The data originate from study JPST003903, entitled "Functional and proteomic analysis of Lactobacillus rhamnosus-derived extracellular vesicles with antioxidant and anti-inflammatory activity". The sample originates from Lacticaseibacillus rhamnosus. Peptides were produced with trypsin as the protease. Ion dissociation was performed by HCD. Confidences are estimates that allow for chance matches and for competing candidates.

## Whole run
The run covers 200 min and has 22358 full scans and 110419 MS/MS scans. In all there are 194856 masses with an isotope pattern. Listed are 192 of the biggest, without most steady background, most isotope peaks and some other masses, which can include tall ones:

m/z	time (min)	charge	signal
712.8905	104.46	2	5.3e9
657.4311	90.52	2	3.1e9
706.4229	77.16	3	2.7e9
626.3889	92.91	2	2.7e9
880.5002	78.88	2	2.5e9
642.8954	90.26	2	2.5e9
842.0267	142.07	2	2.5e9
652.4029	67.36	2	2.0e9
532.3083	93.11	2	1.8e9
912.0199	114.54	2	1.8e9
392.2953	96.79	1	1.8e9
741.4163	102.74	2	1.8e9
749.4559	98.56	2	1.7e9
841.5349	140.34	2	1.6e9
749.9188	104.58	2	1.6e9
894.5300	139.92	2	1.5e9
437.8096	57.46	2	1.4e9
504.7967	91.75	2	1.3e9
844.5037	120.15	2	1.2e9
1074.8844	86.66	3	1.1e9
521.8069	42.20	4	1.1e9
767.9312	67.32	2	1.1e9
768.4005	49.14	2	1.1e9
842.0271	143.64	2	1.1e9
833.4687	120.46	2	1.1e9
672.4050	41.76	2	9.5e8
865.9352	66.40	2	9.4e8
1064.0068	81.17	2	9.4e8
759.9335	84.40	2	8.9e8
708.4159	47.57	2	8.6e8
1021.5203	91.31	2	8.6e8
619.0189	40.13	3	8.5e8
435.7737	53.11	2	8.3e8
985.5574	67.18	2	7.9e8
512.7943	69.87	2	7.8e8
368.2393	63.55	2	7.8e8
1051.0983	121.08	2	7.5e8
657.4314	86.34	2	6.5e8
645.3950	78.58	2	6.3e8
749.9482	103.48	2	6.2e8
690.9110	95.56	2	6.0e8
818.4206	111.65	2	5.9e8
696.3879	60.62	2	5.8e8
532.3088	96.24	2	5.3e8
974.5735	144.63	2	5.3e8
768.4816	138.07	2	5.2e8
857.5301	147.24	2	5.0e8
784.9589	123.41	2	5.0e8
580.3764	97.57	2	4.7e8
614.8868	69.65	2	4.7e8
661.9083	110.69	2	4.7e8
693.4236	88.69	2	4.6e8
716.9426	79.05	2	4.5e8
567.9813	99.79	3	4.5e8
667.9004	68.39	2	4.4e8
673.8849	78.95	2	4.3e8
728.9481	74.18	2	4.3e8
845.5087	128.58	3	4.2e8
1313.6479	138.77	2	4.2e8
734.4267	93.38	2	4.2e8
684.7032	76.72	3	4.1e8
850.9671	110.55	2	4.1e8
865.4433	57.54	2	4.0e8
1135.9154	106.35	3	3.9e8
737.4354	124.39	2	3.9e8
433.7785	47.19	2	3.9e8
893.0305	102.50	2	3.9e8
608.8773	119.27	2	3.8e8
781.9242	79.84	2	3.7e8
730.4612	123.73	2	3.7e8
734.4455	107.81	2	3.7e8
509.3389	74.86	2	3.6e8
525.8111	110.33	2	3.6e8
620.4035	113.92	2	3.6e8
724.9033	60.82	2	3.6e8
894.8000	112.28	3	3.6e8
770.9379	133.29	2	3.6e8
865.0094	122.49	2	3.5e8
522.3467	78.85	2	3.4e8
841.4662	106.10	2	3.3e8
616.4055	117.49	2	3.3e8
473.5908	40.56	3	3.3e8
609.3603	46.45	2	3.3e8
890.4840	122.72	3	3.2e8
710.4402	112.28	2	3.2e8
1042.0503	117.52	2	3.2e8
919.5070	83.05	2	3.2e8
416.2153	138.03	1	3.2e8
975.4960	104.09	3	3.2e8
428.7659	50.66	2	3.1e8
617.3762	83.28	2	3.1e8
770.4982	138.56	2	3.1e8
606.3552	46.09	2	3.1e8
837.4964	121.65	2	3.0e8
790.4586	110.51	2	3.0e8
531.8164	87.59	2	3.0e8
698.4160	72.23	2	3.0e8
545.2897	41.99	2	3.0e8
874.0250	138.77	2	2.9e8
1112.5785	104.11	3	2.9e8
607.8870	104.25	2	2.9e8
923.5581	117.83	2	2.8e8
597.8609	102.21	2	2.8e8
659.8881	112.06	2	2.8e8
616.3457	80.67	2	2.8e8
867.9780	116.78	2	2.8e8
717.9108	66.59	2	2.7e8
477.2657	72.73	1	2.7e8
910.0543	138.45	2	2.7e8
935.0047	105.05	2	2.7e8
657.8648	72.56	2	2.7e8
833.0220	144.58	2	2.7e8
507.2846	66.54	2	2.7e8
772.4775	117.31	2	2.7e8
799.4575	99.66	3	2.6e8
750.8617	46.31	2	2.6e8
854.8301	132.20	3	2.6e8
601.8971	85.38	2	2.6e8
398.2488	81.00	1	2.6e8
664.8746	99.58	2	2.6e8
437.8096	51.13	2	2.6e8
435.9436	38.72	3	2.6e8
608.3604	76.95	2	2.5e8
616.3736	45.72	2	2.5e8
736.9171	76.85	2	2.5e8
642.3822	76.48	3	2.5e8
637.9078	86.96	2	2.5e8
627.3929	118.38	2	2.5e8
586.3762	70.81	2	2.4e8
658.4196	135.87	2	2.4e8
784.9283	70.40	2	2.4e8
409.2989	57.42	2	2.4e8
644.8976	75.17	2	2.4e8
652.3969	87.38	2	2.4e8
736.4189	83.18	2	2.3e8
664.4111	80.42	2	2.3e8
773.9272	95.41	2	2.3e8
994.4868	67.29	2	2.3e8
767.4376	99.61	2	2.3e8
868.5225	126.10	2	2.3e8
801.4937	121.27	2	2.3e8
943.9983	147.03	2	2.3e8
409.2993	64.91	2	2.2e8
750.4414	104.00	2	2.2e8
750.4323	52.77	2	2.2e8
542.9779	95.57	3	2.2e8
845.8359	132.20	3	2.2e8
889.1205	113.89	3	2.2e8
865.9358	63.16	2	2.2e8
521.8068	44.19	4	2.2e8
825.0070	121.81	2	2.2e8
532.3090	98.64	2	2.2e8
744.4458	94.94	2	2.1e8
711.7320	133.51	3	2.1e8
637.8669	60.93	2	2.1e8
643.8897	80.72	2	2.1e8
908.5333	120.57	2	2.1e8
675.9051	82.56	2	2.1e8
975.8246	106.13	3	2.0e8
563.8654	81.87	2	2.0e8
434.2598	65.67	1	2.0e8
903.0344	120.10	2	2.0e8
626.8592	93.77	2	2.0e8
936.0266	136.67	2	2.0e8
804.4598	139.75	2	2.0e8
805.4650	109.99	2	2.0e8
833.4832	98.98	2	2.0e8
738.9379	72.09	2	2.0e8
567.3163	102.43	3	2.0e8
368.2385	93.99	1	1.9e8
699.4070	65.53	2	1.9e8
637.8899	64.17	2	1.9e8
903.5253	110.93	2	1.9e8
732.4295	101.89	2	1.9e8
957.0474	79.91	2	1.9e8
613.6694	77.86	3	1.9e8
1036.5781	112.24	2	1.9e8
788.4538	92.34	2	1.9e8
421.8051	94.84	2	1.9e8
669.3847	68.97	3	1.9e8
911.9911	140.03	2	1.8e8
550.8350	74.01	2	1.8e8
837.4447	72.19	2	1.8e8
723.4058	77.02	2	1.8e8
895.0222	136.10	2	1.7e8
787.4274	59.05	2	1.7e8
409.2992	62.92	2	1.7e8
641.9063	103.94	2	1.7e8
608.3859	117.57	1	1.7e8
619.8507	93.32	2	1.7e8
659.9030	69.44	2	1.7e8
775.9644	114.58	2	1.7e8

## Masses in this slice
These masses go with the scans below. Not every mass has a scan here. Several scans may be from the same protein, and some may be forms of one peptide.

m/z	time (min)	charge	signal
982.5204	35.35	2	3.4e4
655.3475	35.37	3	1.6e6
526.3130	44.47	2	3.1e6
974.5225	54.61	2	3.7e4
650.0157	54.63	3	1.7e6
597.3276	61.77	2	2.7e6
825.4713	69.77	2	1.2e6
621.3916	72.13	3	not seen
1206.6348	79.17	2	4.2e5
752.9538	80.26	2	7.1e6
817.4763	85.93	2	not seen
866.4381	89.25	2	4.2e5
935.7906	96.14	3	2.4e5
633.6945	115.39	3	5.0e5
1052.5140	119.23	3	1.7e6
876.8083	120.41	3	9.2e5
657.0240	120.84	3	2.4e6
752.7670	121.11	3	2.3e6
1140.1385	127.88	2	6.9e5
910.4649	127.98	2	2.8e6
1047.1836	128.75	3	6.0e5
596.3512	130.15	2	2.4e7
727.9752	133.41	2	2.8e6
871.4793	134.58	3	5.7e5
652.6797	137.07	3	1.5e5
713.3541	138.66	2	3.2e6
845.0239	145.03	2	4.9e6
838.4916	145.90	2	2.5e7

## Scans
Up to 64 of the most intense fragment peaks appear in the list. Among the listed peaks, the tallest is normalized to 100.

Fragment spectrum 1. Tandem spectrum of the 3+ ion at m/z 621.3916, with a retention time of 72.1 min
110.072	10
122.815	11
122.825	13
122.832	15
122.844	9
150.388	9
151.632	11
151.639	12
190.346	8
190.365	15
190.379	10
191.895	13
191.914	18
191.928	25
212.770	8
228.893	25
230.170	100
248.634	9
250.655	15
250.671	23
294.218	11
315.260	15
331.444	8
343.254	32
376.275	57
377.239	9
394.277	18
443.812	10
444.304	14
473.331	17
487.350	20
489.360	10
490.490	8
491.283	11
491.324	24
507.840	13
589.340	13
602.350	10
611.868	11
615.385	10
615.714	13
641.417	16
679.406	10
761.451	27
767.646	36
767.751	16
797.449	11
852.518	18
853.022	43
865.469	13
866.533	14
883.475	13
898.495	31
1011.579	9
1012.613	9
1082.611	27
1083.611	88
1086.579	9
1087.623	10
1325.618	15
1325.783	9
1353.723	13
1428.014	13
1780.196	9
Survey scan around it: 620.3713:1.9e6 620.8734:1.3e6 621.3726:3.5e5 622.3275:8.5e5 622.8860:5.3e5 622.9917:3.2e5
Candidate peptides:
1. (+229.16)-K(+229.16)VTVQTEELK(+229.16) 0.80
From: Serine--tRNA ligase (serS, A0A180AWA6), if the peptide is right
Matched peaks:
230.170	tag ion
376.275	y(1)
394.277	b(3)^2+
615.714	precursor-17^3+
507.840	b(5)^2+
294.218	b(1)^2+
443.812	b(4)^2+
615.385	precursor-18^3+
489.360	y(2)

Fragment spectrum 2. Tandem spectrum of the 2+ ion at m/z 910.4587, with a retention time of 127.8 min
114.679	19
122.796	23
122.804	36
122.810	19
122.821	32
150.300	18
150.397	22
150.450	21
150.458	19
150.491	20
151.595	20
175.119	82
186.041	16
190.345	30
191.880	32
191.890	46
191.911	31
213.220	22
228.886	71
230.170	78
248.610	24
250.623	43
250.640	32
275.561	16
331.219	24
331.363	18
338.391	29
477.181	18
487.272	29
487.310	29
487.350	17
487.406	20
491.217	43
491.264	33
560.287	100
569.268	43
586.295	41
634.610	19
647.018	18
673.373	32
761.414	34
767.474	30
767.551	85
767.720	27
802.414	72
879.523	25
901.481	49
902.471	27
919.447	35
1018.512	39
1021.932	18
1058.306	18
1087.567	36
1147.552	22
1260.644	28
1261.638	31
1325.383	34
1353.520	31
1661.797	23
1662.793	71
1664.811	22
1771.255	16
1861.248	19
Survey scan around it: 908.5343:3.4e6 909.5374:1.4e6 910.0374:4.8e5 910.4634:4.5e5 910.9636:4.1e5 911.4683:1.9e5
Candidate peptides:
1. (+229.16)-TNDLEVWFPAQDR 0.99
From: Serine--tRNA ligase (serS, A0A180AWA6)
Matched peaks:
560.287	b(3)
175.119	y(1)
230.170	tag ion
802.414	b(5)
901.481	b(6)
569.268	y(5)-17
586.295	y(5)
1018.512	y(8)
1087.567	b(7)
919.447	y(7)
673.373	b(4)
1261.638	y(10) 13C
1260.644	y(10)
331.219	b(1)
1147.552	y(9)

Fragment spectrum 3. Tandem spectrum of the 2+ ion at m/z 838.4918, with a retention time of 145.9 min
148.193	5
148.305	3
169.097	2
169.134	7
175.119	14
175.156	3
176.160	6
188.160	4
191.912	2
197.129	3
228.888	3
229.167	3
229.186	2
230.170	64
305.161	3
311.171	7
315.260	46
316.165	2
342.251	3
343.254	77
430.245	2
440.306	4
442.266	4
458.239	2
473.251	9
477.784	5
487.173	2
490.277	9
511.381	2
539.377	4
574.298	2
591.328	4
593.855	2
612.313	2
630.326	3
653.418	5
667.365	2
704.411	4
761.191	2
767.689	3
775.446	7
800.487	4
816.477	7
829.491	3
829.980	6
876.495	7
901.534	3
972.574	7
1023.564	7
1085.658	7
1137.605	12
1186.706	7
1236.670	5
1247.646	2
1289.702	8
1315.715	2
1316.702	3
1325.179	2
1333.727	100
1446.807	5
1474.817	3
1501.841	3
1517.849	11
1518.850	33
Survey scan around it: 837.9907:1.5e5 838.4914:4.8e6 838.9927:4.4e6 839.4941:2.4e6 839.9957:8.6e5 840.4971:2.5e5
Candidate peptides:
1. (+229.16)-LPVNFTALTPAFR 0.99
From: Serine--tRNA ligase (serS, A0A180AWA6)
Matched peaks:
1333.727	y(12)
343.254	b(1)
230.170	tag ion
315.260	a(1)
175.119	y(1)
1137.605	y(10)
473.251	y(4)-17
490.277	y(4)
1186.706	b(9)
876.495	y(8)
775.446	y(7)
311.171	int(PVN)
169.134	int(PV-28)
1085.658	b(8)
1023.564	y(9)
972.574	b(7)
829.980	precursor-17^2+
1236.670	y(11)
653.418	b(4)
591.328	y(5)
539.377	b(3)
704.411	y(6)
800.487	b(5)
440.306	b(2)
829.491	precursor-18^2+
197.129	int(PV)
1316.702	y(12)-17
901.534	b(6)
305.161	y(2)-17
630.326	int(PVNFTA)
511.381	a(3)
316.165	int(PAF)
458.239	int(PVNF)
1315.715	y(12)-18
574.298	y(5)-17
169.097	int(PA)
667.365	y(12)^2+

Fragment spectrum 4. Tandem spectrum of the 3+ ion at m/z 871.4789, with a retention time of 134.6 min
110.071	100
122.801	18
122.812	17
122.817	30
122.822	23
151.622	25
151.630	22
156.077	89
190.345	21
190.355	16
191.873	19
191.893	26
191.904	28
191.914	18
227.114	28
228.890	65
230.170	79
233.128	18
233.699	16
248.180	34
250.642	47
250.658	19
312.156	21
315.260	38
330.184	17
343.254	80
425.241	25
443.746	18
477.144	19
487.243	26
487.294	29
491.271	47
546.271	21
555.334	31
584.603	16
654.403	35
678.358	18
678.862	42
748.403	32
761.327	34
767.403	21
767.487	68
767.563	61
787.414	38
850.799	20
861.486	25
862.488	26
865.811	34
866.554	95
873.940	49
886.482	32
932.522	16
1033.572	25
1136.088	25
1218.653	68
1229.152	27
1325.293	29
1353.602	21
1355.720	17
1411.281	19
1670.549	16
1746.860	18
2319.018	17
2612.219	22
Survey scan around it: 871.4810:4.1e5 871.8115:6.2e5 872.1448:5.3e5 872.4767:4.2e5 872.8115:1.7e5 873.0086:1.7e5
Candidate peptides:
1. (+229.16)-IPDVLVPYMHGQTAIK(+229.16)QED 0.99
From: Serine--tRNA ligase (serS, A0A180AWA6)
Matched peaks:
110.071	imm. H
866.554	b(6)
343.254	b(1)
230.170	tag ion
767.487	b(5)
1218.653	y(9)
873.940	y(13)^2+
315.260	a(1)
654.403	b(4)
748.403	y(4)
555.334	b(3)
862.488	y(5) 13C
861.486	y(5)
1033.572	y(7)
425.241	int(PDVL)
312.156	int(PDV)
678.358	y(10)^2+
1746.860	y(13)
1355.720	y(10)
932.522	y(6)

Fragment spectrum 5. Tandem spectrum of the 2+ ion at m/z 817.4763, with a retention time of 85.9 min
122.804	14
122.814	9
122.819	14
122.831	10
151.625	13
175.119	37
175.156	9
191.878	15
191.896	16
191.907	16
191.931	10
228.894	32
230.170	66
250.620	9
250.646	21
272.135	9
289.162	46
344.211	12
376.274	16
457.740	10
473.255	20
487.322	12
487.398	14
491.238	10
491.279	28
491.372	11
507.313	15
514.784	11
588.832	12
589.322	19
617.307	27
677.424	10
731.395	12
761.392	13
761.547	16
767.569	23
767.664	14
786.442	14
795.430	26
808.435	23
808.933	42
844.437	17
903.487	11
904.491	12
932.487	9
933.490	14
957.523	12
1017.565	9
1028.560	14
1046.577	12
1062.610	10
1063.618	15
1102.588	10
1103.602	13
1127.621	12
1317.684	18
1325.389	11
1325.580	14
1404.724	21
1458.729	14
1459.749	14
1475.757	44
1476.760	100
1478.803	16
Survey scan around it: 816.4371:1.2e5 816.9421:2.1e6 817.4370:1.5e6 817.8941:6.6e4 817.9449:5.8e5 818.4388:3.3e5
Candidate peptides:
1. (+229.16)-NEVSGQIAVMK(+229.16) 0.90
From: Serine--tRNA ligase (serS, A0A180AWA6)
Matched peaks:
230.170	tag ion
473.255	b(2)
844.437	b(6)
376.274	y(1)
507.313	y(2)
1028.560	b(8)
957.523	b(7)
1127.621	b(9)
344.211	b(1)
677.424	y(4)
1062.610	y(8)
Another precursor seems to contribute: (+229.16)-SGNEITTLGLENR, 2+, precursor 816.94. Ions: y(1) 175.119, y(2) 289.162, b(4) 617.307, y(8) 903.487, b(7) 932.487, b(9) 1102.588

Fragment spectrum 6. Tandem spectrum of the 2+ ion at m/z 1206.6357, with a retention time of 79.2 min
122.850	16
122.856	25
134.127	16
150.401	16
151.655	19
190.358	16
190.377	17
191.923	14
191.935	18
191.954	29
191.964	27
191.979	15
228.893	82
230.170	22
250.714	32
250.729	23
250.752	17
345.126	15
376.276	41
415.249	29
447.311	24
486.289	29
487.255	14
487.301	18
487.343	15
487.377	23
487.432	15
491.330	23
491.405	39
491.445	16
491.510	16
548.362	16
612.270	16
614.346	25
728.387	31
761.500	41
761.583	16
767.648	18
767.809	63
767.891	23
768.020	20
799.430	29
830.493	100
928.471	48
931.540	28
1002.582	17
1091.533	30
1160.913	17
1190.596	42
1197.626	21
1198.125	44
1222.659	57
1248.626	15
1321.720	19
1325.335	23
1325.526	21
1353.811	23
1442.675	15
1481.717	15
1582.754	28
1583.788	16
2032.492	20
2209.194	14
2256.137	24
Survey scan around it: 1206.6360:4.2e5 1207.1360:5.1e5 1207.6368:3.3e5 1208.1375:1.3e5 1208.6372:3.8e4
Candidate peptides:
1. (+229.16)-NAAQNAEYVGYATPNATAK(+229.16) 0.99
From: Spermidine/putrescine ABC transporter substrate-binding protein (CYJ91_04350, A0AAP8LX61)
Matched peaks:
830.493	y(6)
1222.659	y(10)
928.471	b(7)
1198.125	precursor-17^2+
1190.596	b(9)
376.276	y(1)
728.387	b(5)
1091.533	b(8)
799.430	b(6)
415.249	b(2)
486.289	b(3)
1582.754	b(13)
931.540	y(7)
614.346	b(4)
447.311	y(2)
230.170	tag ion
1197.626	precursor-18^2+
1321.720	y(11)
1002.582	y(8)
548.362	y(3)
1481.717	b(12)

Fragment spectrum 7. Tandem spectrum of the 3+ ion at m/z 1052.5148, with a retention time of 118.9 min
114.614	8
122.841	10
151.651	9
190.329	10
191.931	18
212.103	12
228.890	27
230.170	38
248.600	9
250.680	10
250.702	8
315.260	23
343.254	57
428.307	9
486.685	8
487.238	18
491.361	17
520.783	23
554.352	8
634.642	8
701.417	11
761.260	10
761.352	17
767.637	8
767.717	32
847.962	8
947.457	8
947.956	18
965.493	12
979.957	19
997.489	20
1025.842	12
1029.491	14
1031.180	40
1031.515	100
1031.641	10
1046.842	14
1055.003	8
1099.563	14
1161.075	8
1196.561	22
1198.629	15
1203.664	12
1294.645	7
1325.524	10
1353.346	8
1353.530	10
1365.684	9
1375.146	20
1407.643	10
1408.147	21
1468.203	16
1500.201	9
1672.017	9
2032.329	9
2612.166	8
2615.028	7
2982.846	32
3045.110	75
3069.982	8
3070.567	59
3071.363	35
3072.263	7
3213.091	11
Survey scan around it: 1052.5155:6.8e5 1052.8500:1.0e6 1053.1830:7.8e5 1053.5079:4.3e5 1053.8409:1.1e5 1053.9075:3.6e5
Candidate peptides:
1. (+229.16)-LPNFPADDVPM(+15.99)SLNEDDSREEYK(+229.16) 0.90
From: Serine--tRNA ligase (serS, A0A180AWA6)
Matched peaks:
1031.515	precursor-64^3+ 13C
343.254	b(1)
1031.180	precursor-64^3+
230.170	tag ion
315.260	a(1)
520.783	y(6)^2+
1198.629	b(9)
1046.842	precursor-17^3+
1099.563	b(8)
701.417	b(4)
554.352	b(3)

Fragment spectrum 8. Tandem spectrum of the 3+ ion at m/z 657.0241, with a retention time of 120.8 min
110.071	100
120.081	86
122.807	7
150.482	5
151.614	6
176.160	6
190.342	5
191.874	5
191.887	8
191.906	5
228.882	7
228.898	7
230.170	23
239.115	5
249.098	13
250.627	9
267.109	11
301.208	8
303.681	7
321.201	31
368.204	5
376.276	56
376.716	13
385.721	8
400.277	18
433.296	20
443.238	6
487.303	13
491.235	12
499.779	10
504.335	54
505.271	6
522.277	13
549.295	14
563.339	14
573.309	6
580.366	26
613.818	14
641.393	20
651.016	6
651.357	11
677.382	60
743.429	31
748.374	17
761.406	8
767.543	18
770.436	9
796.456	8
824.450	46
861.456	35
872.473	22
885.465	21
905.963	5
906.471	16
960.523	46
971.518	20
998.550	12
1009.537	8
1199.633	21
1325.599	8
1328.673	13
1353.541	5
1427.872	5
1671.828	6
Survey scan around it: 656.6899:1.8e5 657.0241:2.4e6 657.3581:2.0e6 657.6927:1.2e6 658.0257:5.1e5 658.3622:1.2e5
Candidate peptides:
1. (+229.16)-AVYNFFLDEHQK(+229.16) 0.99
From: Serine--tRNA ligase (serS, A0A180AWA6)
Matched peaks:
110.071	imm. H
120.081	imm. F
677.382	b(4)
376.276	y(1)
504.335	y(2)
824.450	b(5)
321.201	y(3)^2+
230.170	tag ion
1199.633	b(8)
885.465	y(5)
641.393	y(3)
971.518	b(6)
400.277	b(2)
563.339	b(3)
487.303	y(2)-17
1328.673	b(9)
376.716	y(4)-18^2+
249.098	int(EH-18)
998.550	y(6)
267.109	int(EH)
499.779	y(6)^2+
770.436	y(4)
301.208	b(1)
796.456	a(5)
385.721	y(4)^2+
573.309	y(7)^2+
651.016	precursor-18^3+
443.238	y(5)^2+
239.115	int(EH-28)

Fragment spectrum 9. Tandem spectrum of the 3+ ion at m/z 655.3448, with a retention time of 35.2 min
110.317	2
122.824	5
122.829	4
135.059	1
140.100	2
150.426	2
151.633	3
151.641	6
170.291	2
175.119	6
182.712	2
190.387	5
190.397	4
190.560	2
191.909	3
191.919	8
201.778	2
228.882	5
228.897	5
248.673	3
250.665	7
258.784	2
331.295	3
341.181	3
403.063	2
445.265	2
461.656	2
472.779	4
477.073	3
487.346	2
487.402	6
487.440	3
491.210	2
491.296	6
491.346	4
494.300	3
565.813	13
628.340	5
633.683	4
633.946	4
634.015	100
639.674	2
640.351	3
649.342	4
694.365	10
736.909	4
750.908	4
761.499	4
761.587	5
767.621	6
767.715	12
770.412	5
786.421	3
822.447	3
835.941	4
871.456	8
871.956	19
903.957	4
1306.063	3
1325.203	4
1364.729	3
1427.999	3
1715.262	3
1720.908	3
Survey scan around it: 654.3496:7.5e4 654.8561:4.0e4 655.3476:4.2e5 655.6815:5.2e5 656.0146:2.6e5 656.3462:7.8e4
Candidate peptides:
1. (+229.16)-NK(+229.16)ENADEQIAAM(+15.99)R 0.90
From: Serine--tRNA ligase (serS, A0A180AWA6)
Matched peaks:
634.015	precursor-64^3+
565.813	b(6)^2+
694.365	b(8)^2+
175.119	y(1)
770.412	y(7)-64
472.779	b(4)^2+
750.908	b(9)^2+
649.342	precursor-18^3+
786.421	b(10)^2+

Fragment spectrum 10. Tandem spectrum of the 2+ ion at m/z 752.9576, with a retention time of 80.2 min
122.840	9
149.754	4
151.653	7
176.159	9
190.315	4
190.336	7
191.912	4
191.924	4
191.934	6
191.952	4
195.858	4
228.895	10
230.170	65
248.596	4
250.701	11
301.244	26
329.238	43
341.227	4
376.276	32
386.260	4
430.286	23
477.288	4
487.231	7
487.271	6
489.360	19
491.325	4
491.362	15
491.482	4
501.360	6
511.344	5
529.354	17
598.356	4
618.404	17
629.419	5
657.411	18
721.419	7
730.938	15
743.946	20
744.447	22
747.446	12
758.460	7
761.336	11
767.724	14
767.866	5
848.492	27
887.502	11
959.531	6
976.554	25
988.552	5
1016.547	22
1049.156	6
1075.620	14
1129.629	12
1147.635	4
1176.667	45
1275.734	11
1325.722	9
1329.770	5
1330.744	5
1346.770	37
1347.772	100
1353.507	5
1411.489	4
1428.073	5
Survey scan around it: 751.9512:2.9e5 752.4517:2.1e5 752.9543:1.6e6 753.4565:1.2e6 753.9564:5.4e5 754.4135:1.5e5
Candidate peptides:
1. (+229.16)-VTVQTEELK(+229.16) 0.99
From: Serine--tRNA ligase (serS, A0A180AWA6)
Matched peaks:
230.170	tag ion
1176.667	y(8)
329.238	b(1)
376.276	y(1)
848.492	y(5)
301.244	a(1)
976.554	y(6)
430.286	b(2)
1016.547	b(7)
744.447	precursor-18^2+ 13C
743.946	precursor-18^2+
489.360	y(2)
657.411	b(4)
618.404	y(3)
529.354	b(3)
1075.620	y(7)
747.446	y(4)
1129.629	b(8)
887.502	b(6)
758.460	b(5)
501.360	a(3)
959.531	y(6)-17
988.552	a(7)
511.344	b(3)-18
629.419	a(4)

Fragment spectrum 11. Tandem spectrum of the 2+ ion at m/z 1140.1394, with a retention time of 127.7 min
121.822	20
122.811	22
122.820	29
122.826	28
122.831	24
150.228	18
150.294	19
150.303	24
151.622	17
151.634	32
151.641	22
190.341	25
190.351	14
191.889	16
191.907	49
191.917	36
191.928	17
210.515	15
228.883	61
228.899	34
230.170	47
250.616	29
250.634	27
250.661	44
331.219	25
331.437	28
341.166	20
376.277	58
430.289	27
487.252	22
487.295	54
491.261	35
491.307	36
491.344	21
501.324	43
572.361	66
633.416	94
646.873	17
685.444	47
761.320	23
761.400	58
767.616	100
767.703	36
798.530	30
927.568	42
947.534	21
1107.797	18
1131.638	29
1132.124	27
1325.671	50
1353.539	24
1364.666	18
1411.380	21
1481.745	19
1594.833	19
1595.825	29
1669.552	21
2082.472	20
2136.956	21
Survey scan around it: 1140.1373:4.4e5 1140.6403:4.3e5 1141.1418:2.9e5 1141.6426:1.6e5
Candidate peptides:
1. (+229.16)-TVAAILENYQQADGTVK(+229.16) 0.99
From: Serine--tRNA ligase (serS, A0A180AWA6)
Matched peaks:
633.416	y(4)
572.361	b(4)
376.277	y(1)
685.444	b(5)
230.170	tag ion
501.324	b(3)
927.568	b(7)
798.530	b(6)
1595.825	y(12) 13C
430.289	b(2)
331.219	b(1)
947.534	y(7)
1481.745	y(11)
1594.833	y(12)

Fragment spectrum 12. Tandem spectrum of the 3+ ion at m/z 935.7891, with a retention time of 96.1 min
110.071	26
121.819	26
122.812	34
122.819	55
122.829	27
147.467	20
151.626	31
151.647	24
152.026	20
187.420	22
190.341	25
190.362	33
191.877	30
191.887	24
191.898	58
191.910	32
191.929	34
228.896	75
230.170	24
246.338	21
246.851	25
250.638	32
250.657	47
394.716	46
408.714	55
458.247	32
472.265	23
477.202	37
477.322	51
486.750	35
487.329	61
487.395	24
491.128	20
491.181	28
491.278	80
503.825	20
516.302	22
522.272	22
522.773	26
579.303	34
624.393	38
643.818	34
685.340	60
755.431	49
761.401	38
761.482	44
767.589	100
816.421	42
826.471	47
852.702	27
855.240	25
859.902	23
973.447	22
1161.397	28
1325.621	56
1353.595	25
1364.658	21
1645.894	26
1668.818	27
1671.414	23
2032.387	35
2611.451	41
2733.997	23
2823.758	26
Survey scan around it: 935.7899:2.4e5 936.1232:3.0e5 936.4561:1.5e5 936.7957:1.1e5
Candidate peptides:
1. (+229.16)-QTGYHVNQETFDSNEAMFTK(+229.16) 0.90
From: Spermidine/putrescine ABC transporter substrate-binding protein (CYJ91_04350, A0AAP8LX61)
Matched peaks:
685.340	b(10)-18^2+
408.714	b(5)^2+
477.322	y(2)
755.431	y(4)
826.471	y(5)
816.421	b(5)
624.393	y(3)
579.303	b(8)^2+
643.818	b(9)^2+
458.247	b(6)^2+
110.071	imm. H
230.170	tag ion
859.902	b(13)-18^2+
516.302	b(3)

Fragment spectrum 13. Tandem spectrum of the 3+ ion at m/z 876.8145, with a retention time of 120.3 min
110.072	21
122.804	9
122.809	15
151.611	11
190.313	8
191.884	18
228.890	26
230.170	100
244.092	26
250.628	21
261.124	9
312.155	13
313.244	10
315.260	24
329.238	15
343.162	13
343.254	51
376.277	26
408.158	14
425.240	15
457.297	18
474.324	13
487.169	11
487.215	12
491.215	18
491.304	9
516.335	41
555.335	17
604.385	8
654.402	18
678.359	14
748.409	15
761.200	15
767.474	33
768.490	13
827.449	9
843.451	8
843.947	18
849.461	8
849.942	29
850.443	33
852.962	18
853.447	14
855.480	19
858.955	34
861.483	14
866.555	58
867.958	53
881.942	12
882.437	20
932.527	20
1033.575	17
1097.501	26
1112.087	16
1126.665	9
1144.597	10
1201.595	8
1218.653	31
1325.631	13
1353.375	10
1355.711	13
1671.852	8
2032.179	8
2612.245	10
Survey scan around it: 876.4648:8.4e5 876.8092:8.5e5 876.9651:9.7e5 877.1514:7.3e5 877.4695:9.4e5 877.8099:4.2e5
Compared with scan 4, the neutral mass is about 16.01 Da heavier. Recurring here: that scan's b(6), y(4), y(5), y(6), y(7), y(9), y(10) and y(10)^2+. Moved by the same mass, divided by the ion's charge: scan 4's y(13)^2+ to 881.942.
Candidate peptides:
1. (+229.16)-IPDVLVPYM(+15.99)HGQTAIK(+229.16)QED 0.99
From: Serine--tRNA ligase (serS, A0A180AWA6)
Matched peaks:
230.170	tag ion
866.555	b(6)
343.254	b(1)
767.474	b(5)
850.443	y(13)-64^2+ 13C
1218.653	y(9)
849.942	y(13)-64^2+
315.260	a(1)
110.072	imm. H
882.437	y(13)^2+ 13C
932.527	y(6)
855.480	precursor-64^3+
654.402	b(4)
555.335	b(3)
1033.575	y(7)
748.409	y(4)
425.240	int(PDVL)
408.158	int(PYM(+15.99))
861.483	y(5)
678.359	y(10)^2+
1355.711	y(10)
312.155	int(PDV)
881.942	y(13)^2+
1144.597	y(8)-17
1126.665	b(8)

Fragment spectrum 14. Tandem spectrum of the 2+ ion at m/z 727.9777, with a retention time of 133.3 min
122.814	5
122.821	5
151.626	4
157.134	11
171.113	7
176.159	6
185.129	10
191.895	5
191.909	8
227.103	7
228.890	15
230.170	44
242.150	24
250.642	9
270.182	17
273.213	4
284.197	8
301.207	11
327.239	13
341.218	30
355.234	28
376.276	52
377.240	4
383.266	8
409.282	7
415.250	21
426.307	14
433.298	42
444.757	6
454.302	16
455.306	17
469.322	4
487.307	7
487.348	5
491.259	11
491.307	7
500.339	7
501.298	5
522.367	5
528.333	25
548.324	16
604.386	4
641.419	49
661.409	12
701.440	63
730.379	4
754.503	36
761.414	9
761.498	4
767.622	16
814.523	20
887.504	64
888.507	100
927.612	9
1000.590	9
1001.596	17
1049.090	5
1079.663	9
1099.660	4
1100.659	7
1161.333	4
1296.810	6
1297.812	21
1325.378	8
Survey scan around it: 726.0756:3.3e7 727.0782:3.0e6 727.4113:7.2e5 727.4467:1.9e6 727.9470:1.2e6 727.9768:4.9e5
Candidate peptides:
1. (+229.16)-ANLLLPLDK(+229.16) 0.90
From: Spermidine/putrescine ABC transporter substrate-binding protein (CYJ91_04350, A0AAP8LX61)
Matched peaks:
701.440	y(4)
376.276	y(1)
641.419	b(4)
230.170	tag ion
754.503	b(5)
341.218	int(NLL)
528.333	b(3)
415.250	b(2)
814.523	y(5)
455.306	y(6)-18^2+
454.302	int(NLLL)
301.207	b(1)
927.612	y(6)
1079.663	b(8)
500.339	a(3)
491.307	y(2)
604.386	y(3)
273.213	a(1)

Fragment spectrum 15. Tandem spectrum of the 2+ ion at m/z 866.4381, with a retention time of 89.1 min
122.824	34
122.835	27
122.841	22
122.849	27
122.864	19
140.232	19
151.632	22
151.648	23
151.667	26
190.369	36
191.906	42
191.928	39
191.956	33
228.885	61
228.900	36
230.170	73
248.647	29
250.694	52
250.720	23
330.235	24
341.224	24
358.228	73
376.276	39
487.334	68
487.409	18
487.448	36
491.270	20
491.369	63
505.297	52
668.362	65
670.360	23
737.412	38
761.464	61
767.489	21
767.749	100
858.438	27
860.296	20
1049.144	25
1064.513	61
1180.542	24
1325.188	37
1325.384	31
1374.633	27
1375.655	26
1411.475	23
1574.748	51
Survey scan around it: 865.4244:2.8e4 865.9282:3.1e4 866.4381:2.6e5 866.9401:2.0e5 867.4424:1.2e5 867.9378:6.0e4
Candidate peptides:
1. (+229.16)-QFYPDDETMK(+229.16) 0.65
From: Spermidine/putrescine ABC transporter substrate-binding protein (CYJ91_04350, A0AAP8LX61), if the peptide is right
Matched peaks:
358.228	b(1)
230.170	tag ion
668.362	b(3)
1064.513	y(7)
505.297	b(2)
376.276	y(1)
737.412	y(4)
1374.633	y(9)
330.235	a(1)

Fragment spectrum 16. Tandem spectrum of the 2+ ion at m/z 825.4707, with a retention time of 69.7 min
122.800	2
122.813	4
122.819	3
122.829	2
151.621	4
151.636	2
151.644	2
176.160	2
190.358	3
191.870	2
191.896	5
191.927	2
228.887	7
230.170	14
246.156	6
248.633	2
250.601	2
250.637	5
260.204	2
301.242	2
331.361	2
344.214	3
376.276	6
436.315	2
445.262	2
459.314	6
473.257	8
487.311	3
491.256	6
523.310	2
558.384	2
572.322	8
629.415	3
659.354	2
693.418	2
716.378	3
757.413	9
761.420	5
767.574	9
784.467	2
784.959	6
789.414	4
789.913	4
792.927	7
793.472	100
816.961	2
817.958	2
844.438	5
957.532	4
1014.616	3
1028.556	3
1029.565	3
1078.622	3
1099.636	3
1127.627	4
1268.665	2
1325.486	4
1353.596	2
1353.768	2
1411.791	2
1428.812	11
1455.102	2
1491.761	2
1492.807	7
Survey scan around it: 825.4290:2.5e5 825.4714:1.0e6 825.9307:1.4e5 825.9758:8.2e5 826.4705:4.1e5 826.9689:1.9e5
Against scan 5, the neutral mass is about 15.99 Da heavier. The peaks in common include that scan's b(1), b(2), b(6), b(7), b(8), b(9) and y(1). Shifted by that mass: that scan's y(2) to 523.310, y(4) to 693.418, y(8) to 1078.622.
Candidate peptides:
1. (+229.16)-NEVSGQIAVM(+15.99)K(+229.16) 0.99
From: Serine--tRNA ligase (serS, A0A180AWA6)
Matched peaks:
793.472	precursor-64^2+
230.170	tag ion
473.257	b(2)
572.322	b(3)
459.314	y(2)-64
376.276	y(1)
844.438	b(6)
1127.627	b(9)
957.532	b(7)
1029.565	b(8) 13C
1099.636	a(9)
1028.556	b(8)
629.415	y(4)-64
1014.616	y(8)-64
1078.622	y(8)
716.378	b(5)
344.214	b(1)
659.354	b(4)
558.384	y(3)-64
445.262	a(2)
693.418	y(4)
816.961	precursor-17^2+
523.310	y(2)

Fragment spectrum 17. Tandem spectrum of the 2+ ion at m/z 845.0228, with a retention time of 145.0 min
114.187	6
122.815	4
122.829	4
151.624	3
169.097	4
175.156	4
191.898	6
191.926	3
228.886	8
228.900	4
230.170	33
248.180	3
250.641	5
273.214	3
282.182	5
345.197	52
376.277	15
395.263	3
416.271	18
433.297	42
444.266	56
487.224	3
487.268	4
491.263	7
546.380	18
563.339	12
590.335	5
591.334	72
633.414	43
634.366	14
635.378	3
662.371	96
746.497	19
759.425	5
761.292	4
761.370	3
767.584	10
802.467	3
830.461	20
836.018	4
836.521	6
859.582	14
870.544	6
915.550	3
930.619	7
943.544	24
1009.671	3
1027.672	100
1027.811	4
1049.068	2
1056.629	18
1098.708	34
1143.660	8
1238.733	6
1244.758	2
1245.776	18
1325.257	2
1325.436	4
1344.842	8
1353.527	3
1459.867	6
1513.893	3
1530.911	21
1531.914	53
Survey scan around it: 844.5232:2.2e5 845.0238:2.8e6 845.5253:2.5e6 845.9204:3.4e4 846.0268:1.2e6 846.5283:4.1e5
Candidate peptides:
1. (+229.16)-DVFAPALISLGK(+229.16) 0.99
From: Spermidine/putrescine ABC transporter substrate-binding protein (CYJ91_04350, A0AAP8LX61)
Matched peaks:
1027.672	y(8)
662.371	b(4)
591.334	b(3)
444.266	b(2)
345.197	b(1)
633.414	y(4)
433.297	y(2)
1098.708	y(9)
230.170	tag ion
943.544	b(7)
830.461	b(6)
746.497	y(5)
546.380	y(3)
1245.776	y(10)
416.271	a(2)
1056.629	b(8)
376.277	y(1)
859.582	y(6)
563.339	a(3)
1143.660	b(9)
1344.842	y(11)
930.619	y(7)
1238.733	b(10)-18
836.521	precursor-18^2+ 13C
759.425	b(5)
282.182	int(PAL)
169.097	int(AP)
836.018	precursor-18^2+
915.550	a(7)
802.467	a(6)
395.263	int(PALI)

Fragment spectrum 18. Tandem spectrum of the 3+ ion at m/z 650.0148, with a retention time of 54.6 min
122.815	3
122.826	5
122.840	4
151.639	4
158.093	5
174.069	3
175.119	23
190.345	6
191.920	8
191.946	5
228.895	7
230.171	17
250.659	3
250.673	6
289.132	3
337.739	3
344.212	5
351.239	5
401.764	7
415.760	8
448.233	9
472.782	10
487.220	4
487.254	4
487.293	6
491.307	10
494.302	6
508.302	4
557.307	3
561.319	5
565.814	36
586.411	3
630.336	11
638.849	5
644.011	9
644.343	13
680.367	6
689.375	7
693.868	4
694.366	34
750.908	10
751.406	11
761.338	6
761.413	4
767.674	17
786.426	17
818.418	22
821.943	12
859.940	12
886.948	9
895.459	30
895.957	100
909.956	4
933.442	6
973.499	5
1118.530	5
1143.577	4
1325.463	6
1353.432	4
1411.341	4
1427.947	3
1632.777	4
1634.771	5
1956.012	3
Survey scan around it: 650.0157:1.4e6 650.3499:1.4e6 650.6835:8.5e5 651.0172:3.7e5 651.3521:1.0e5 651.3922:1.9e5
Relative to scan 9, this peptide measures about 15.99 Da lighter. Recurring here: scan 9's b(4)^2+, b(6)^2+, b(8)^2+, b(9)^2+, b(10)^2+ and y(1).
Candidate peptides:
1. (+229.16)-NK(+229.16)ENADEQIAAMR 0.99
From: Serine--tRNA ligase (serS, A0A180AWA6)
Matched peaks:
565.814	b(6)^2+
694.366	b(8)^2+
175.119	y(1)
818.418	y(7)
230.171	tag ion
786.426	b(10)^2+
644.343	precursor-17^3+
821.943	b(11)^2+
751.406	b(9)^2+ 13C
630.336	b(7)^2+
472.782	b(4)^2+
750.908	b(9)^2+
448.233	y(4)
644.011	precursor-18^3+
415.760	b(3)^2+
689.375	y(6)
933.442	y(8)
158.093	y(1)-17
1118.530	y(10)
561.319	y(5)
344.212	b(1)
351.239	b(2)^2+
508.302	b(5)^2+
557.307	b(6)-17^2+
289.132	y(2)-17

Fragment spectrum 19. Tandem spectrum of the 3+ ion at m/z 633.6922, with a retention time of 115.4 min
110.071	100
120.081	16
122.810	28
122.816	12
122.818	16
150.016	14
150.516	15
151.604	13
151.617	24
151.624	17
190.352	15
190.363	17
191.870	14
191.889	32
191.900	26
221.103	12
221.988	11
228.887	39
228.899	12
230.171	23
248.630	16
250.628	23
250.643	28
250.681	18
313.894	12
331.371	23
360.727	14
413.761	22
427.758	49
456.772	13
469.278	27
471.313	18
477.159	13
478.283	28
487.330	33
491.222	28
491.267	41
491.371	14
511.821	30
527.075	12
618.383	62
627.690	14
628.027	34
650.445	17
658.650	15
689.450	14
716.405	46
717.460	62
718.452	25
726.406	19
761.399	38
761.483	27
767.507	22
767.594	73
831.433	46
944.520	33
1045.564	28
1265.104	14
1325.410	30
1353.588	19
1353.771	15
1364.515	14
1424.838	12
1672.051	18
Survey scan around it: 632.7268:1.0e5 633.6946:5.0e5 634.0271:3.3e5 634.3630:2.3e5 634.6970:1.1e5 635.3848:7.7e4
Candidate peptides:
1. (+229.16)-LQFVHTLN(+0.98)GSGLAVGR 0.90
From: Serine--tRNA ligase (serS, A0A180AWA6)
Matched peaks:
110.071	imm. H
618.383	b(3)
427.758	b(5)^2+
831.433	y(9)
716.405	y(8)
944.520	y(10)
1045.564	y(11)
478.283	b(6)^2+
469.278	b(6)-18^2+
230.171	tag ion
471.313	b(2)
120.081	imm. F
627.690	precursor-18^3+

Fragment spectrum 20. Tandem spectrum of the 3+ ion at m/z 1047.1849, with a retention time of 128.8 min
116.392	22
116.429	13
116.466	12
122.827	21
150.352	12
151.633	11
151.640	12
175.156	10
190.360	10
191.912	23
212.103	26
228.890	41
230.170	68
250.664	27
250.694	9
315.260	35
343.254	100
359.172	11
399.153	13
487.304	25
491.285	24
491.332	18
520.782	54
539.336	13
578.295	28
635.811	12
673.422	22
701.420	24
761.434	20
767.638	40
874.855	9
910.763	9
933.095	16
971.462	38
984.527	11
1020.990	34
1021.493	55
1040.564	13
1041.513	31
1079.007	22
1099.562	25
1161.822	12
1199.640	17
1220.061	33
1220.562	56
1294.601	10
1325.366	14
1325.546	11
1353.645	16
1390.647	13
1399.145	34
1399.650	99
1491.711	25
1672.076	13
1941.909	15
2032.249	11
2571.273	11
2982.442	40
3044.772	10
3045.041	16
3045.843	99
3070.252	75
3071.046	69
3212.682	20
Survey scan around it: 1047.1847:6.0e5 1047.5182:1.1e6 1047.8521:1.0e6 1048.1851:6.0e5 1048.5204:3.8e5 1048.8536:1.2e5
Against scan 7, the neutral mass is about 15.99 Da lighter. Recurring here: scan 7's b(1), b(4), b(8) and y(6)^2+.
Candidate peptides:
1. (+229.16)-LPNFPADDVPMSLNEDDSREEYK(+229.16) 0.90
From: Serine--tRNA ligase (serS, A0A180AWA6)
Matched peaks:
343.254	b(1)
1399.650	y(9)
230.170	tag ion
1220.562	y(19)^2+ 13C
1021.493	y(15)^2+ 13C
520.782	y(6)^2+
971.462	y(14)^2+
315.260	a(1)
1399.145	y(22)^2+
1020.990	y(15)^2+
1220.061	y(19)^2+
1041.513	precursor-17^3+
578.295	y(7)^2+
1099.562	b(8)
701.420	b(4)
673.422	a(4)
933.095	y(22)^3+
1941.909	y(14)
1040.564	y(6)
1390.647	y(22)-17^2+
539.336	y(2)
399.153	int(PADD)
635.811	y(8)^2+
359.172	int(PNF)
984.527	b(7)

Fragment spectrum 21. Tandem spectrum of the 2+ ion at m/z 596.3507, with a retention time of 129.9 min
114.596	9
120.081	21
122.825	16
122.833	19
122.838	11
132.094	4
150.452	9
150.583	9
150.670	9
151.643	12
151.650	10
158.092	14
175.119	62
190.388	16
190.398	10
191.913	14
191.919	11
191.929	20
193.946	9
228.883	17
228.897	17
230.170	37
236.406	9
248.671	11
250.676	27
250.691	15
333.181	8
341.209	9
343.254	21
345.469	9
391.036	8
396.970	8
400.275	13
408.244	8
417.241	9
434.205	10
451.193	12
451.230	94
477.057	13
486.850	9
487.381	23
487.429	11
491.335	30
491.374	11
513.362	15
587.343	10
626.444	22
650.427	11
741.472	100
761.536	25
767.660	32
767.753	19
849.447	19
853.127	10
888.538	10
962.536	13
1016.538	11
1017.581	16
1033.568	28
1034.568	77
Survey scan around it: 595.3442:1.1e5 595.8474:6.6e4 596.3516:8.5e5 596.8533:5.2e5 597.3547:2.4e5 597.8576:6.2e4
Candidate peptides:
1. (+229.16)-LGILDFER 0.99
From: Serine--tRNA ligase (serS, A0A180AWA6)
Matched peaks:
741.472	b(5)
451.230	y(3)
175.119	y(1)
230.170	tag ion
626.444	b(4)
343.254	b(1)
120.081	imm. F
849.447	y(7)
1017.581	b(7)
513.362	b(3)
158.092	y(1)-17
400.275	b(2)
888.538	b(6)
434.205	y(3)-17
587.343	precursor-18^2+

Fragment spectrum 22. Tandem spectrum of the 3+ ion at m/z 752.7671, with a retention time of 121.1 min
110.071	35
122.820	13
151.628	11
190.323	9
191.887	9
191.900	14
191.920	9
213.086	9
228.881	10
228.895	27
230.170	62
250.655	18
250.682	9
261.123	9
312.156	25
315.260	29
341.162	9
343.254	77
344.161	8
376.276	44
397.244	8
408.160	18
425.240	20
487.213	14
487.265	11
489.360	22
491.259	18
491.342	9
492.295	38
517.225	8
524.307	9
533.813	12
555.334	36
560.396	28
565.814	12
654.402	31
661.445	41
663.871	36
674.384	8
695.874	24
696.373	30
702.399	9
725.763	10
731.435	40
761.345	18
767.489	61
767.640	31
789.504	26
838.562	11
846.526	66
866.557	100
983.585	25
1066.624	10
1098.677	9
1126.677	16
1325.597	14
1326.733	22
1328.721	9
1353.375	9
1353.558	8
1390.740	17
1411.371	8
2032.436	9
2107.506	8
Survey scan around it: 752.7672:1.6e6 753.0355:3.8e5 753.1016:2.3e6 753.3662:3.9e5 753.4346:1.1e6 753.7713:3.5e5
Relative to scan 13, the neutral mass is about 372.14 Da lighter. Shared peaks include scan 13's b(1), b(3), b(4), b(5), b(6) and b(8). Moved by the same mass: that scan's y(4) to 376.276 (y(1) here), y(6) to 560.396 (y(3) here), y(7) to 661.445 (y(4) here), y(9) to 846.526 (y(6) here), y(10) to 983.585 (y(7) here).
Candidate peptides:
1. (+229.16)-IPDVLVPYM(+15.99)HGQTAIK(+229.16) 0.99
From: Serine--tRNA ligase (serS, A0A180AWA6)
Matched peaks:
866.557	b(6)
343.254	b(1)
846.526	y(6)
230.170	tag ion
767.489	b(5)
376.276	y(1)
661.445	y(4)
731.435	precursor-64^3+
492.295	y(7)^2+
663.871	y(10)-64^2+
555.334	b(3)
110.071	imm. H
654.402	b(4)
696.373	y(10)^2+ 13C
315.260	a(1)
560.396	y(3)
789.504	y(5)
312.156	int(PDV)
983.585	y(7)
695.874	y(10)^2+
489.360	y(2)
1326.733	y(10)-64
425.240	int(PDVL)
408.160	int(PYM(+15.99))
1390.740	y(10)
1126.677	b(8)
565.814	y(8)^2+
533.813	y(8)-64^2+
838.562	a(6)
1066.624	y(8)-64
1098.677	a(8)
213.086	int(PD)
261.123	int(PY)
524.307	int(PDVLV)

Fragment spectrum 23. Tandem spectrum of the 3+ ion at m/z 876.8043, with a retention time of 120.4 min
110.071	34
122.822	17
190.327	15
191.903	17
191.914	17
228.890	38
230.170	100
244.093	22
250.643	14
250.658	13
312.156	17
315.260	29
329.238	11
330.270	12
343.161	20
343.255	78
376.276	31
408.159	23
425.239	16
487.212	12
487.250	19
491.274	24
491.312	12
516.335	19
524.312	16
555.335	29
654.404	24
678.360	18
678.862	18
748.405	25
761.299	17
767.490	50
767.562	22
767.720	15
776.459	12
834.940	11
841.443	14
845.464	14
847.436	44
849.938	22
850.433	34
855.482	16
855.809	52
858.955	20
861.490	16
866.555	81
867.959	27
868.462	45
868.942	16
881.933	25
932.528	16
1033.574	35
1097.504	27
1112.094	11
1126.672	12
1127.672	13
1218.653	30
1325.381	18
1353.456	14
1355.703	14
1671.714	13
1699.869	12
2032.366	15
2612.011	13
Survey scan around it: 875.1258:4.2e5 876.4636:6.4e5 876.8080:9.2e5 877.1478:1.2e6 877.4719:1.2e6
The same precursor as scan 13 and at about the same time. The peaks in common include scan 13's y(4), y(5), y(6), y(7), y(9), y(10), y(10)^2+ and y(13)^2+.
Candidate peptides:
1. (+229.16)-IPDVLVPYM(+15.99)HGQTAIK(+229.16)QED 0.90
From: Serine--tRNA ligase (serS, A0A180AWA6)
Matched peaks:
230.170	tag ion
866.555	b(6)
343.255	b(1)
767.490	b(5)
1033.574	y(7)
850.433	y(13)-64^2+ 13C
110.071	imm. H
1218.653	y(9)
315.260	a(1)
555.335	b(3)
748.405	y(4)
881.933	y(13)^2+
654.404	b(4)
408.159	int(PYM(+15.99))
849.938	y(13)-64^2+
678.862	y(10)^2+ 13C
678.360	y(10)^2+
312.156	int(PDV)
855.482	precursor-64^3+
524.312	int(PDVLV)
861.490	y(5)
425.239	int(PDVL)
932.528	y(6)
1355.703	y(10)
1127.672	b(8) 13C
1126.672	b(8)

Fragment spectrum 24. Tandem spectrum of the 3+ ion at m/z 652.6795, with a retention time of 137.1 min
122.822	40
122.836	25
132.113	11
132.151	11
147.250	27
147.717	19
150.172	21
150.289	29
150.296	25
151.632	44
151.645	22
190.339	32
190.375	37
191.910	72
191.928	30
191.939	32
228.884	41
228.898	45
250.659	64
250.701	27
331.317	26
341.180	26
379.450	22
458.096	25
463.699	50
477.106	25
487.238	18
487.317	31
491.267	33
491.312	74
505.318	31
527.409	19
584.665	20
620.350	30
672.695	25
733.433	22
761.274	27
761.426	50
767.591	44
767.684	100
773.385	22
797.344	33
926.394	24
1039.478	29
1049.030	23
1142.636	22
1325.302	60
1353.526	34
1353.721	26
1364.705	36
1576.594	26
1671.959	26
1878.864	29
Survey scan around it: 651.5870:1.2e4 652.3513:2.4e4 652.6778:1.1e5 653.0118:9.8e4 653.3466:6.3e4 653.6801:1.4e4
Candidate peptides:
1. (+229.16)-GEEIDELIALDEK(+229.16) + an aluminium ion in place of three protons (+23.958 Da) (site open) 0.40
From: Serine--tRNA ligase (serS, A0A180AWA6), if the peptide is right
Matched peaks:
797.344	b(5)
505.318	y(2)
487.317	y(2)-18
620.350	y(3)
1039.478	b(7)
926.394	b(6)
733.433	y(4)

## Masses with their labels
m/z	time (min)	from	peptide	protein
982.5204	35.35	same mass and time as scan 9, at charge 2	(+229.16)-NK(+229.16)ENADEQIAAM(+15.99)R	serS
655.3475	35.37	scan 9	(+229.16)-NK(+229.16)ENADEQIAAM(+15.99)R	serS
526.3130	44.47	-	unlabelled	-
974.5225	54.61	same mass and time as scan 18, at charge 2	(+229.16)-NK(+229.16)ENADEQIAAMR	serS
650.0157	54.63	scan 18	(+229.16)-NK(+229.16)ENADEQIAAMR	serS
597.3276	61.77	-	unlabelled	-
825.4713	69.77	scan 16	(+229.16)-NEVSGQIAVM(+15.99)K(+229.16)	serS
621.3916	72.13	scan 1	(+229.16)-K(+229.16)VTVQTEELK(+229.16) (uncertain)	serS, if the peptide is right
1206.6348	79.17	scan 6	(+229.16)-NAAQNAEYVGYATPNATAK(+229.16)	Spermidine/putrescine ABC transporter substrate-binding protein (A0AAP8LX61)
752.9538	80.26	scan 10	(+229.16)-VTVQTEELK(+229.16)	serS
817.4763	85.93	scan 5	(+229.16)-NEVSGQIAVMK(+229.16)	serS
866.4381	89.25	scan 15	(+229.16)-QFYPDDETMK(+229.16) (uncertain)	Spermidine/putrescine ABC transporter substrate-binding protein (A0AAP8LX61), if the peptide is right
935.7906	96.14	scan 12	(+229.16)-QTGYHVNQETFDSNEAMFTK(+229.16)	Spermidine/putrescine ABC transporter substrate-binding protein (A0AAP8LX61)
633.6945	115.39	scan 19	(+229.16)-LQFVHTLN(+0.98)GSGLAVGR	serS
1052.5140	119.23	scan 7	(+229.16)-LPNFPADDVPM(+15.99)SLNEDDSREEYK(+229.16)	serS
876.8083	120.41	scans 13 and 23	(+229.16)-IPDVLVPYM(+15.99)HGQTAIK(+229.16)QED	serS
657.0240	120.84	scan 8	(+229.16)-AVYNFFLDEHQK(+229.16)	serS
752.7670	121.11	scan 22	(+229.16)-IPDVLVPYM(+15.99)HGQTAIK(+229.16)	serS
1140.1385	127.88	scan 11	(+229.16)-TVAAILENYQQADGTVK(+229.16)	serS
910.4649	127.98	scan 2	(+229.16)-TNDLEVWFPAQDR	serS
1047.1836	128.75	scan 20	(+229.16)-LPNFPADDVPMSLNEDDSREEYK(+229.16)	serS
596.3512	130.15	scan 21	(+229.16)-LGILDFER	serS
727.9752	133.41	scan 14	(+229.16)-ANLLLPLDK(+229.16)	Spermidine/putrescine ABC transporter substrate-binding protein (A0AAP8LX61)
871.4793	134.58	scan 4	(+229.16)-IPDVLVPYMHGQTAIK(+229.16)QED	serS
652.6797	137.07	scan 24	(+229.16)-GEEIDELIALDEK(+229.16) + an aluminium ion in place of three protons (+23.958 Da) (site open) (only a guess)	serS, if the peptide is right
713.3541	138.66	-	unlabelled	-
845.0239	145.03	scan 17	(+229.16)-DVFAPALISLGK(+229.16)	Spermidine/putrescine ABC transporter substrate-binding protein (A0AAP8LX61)
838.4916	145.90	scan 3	(+229.16)-LPVNFTALTPAFR	serS

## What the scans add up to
- Scans 2, 3, 4, 5, 7, 8, 9, 10, 11, 13, 16, 18, 19, 20, 21, 22 and 23: 12 peptides of Serine--tRNA ligase (serS, A0A180AWA6). These scans cover residues 41-49, 53-63, 65-77, 104-126, 147-154, 176-187, 251-263, 335-347 and 376-427 of its 427 residues. Scans 1 and 24 may belong here too.
- Scans 6, 12, 14 and 17: 4 peptides of Spermidine/putrescine ABC transporter substrate-binding protein (CYJ91_04350, A0AAP8LX61). These scans cover residues 57-76, 100-108, 178-189 and 290-308 of its 357 residues. Scan 15 may belong here too.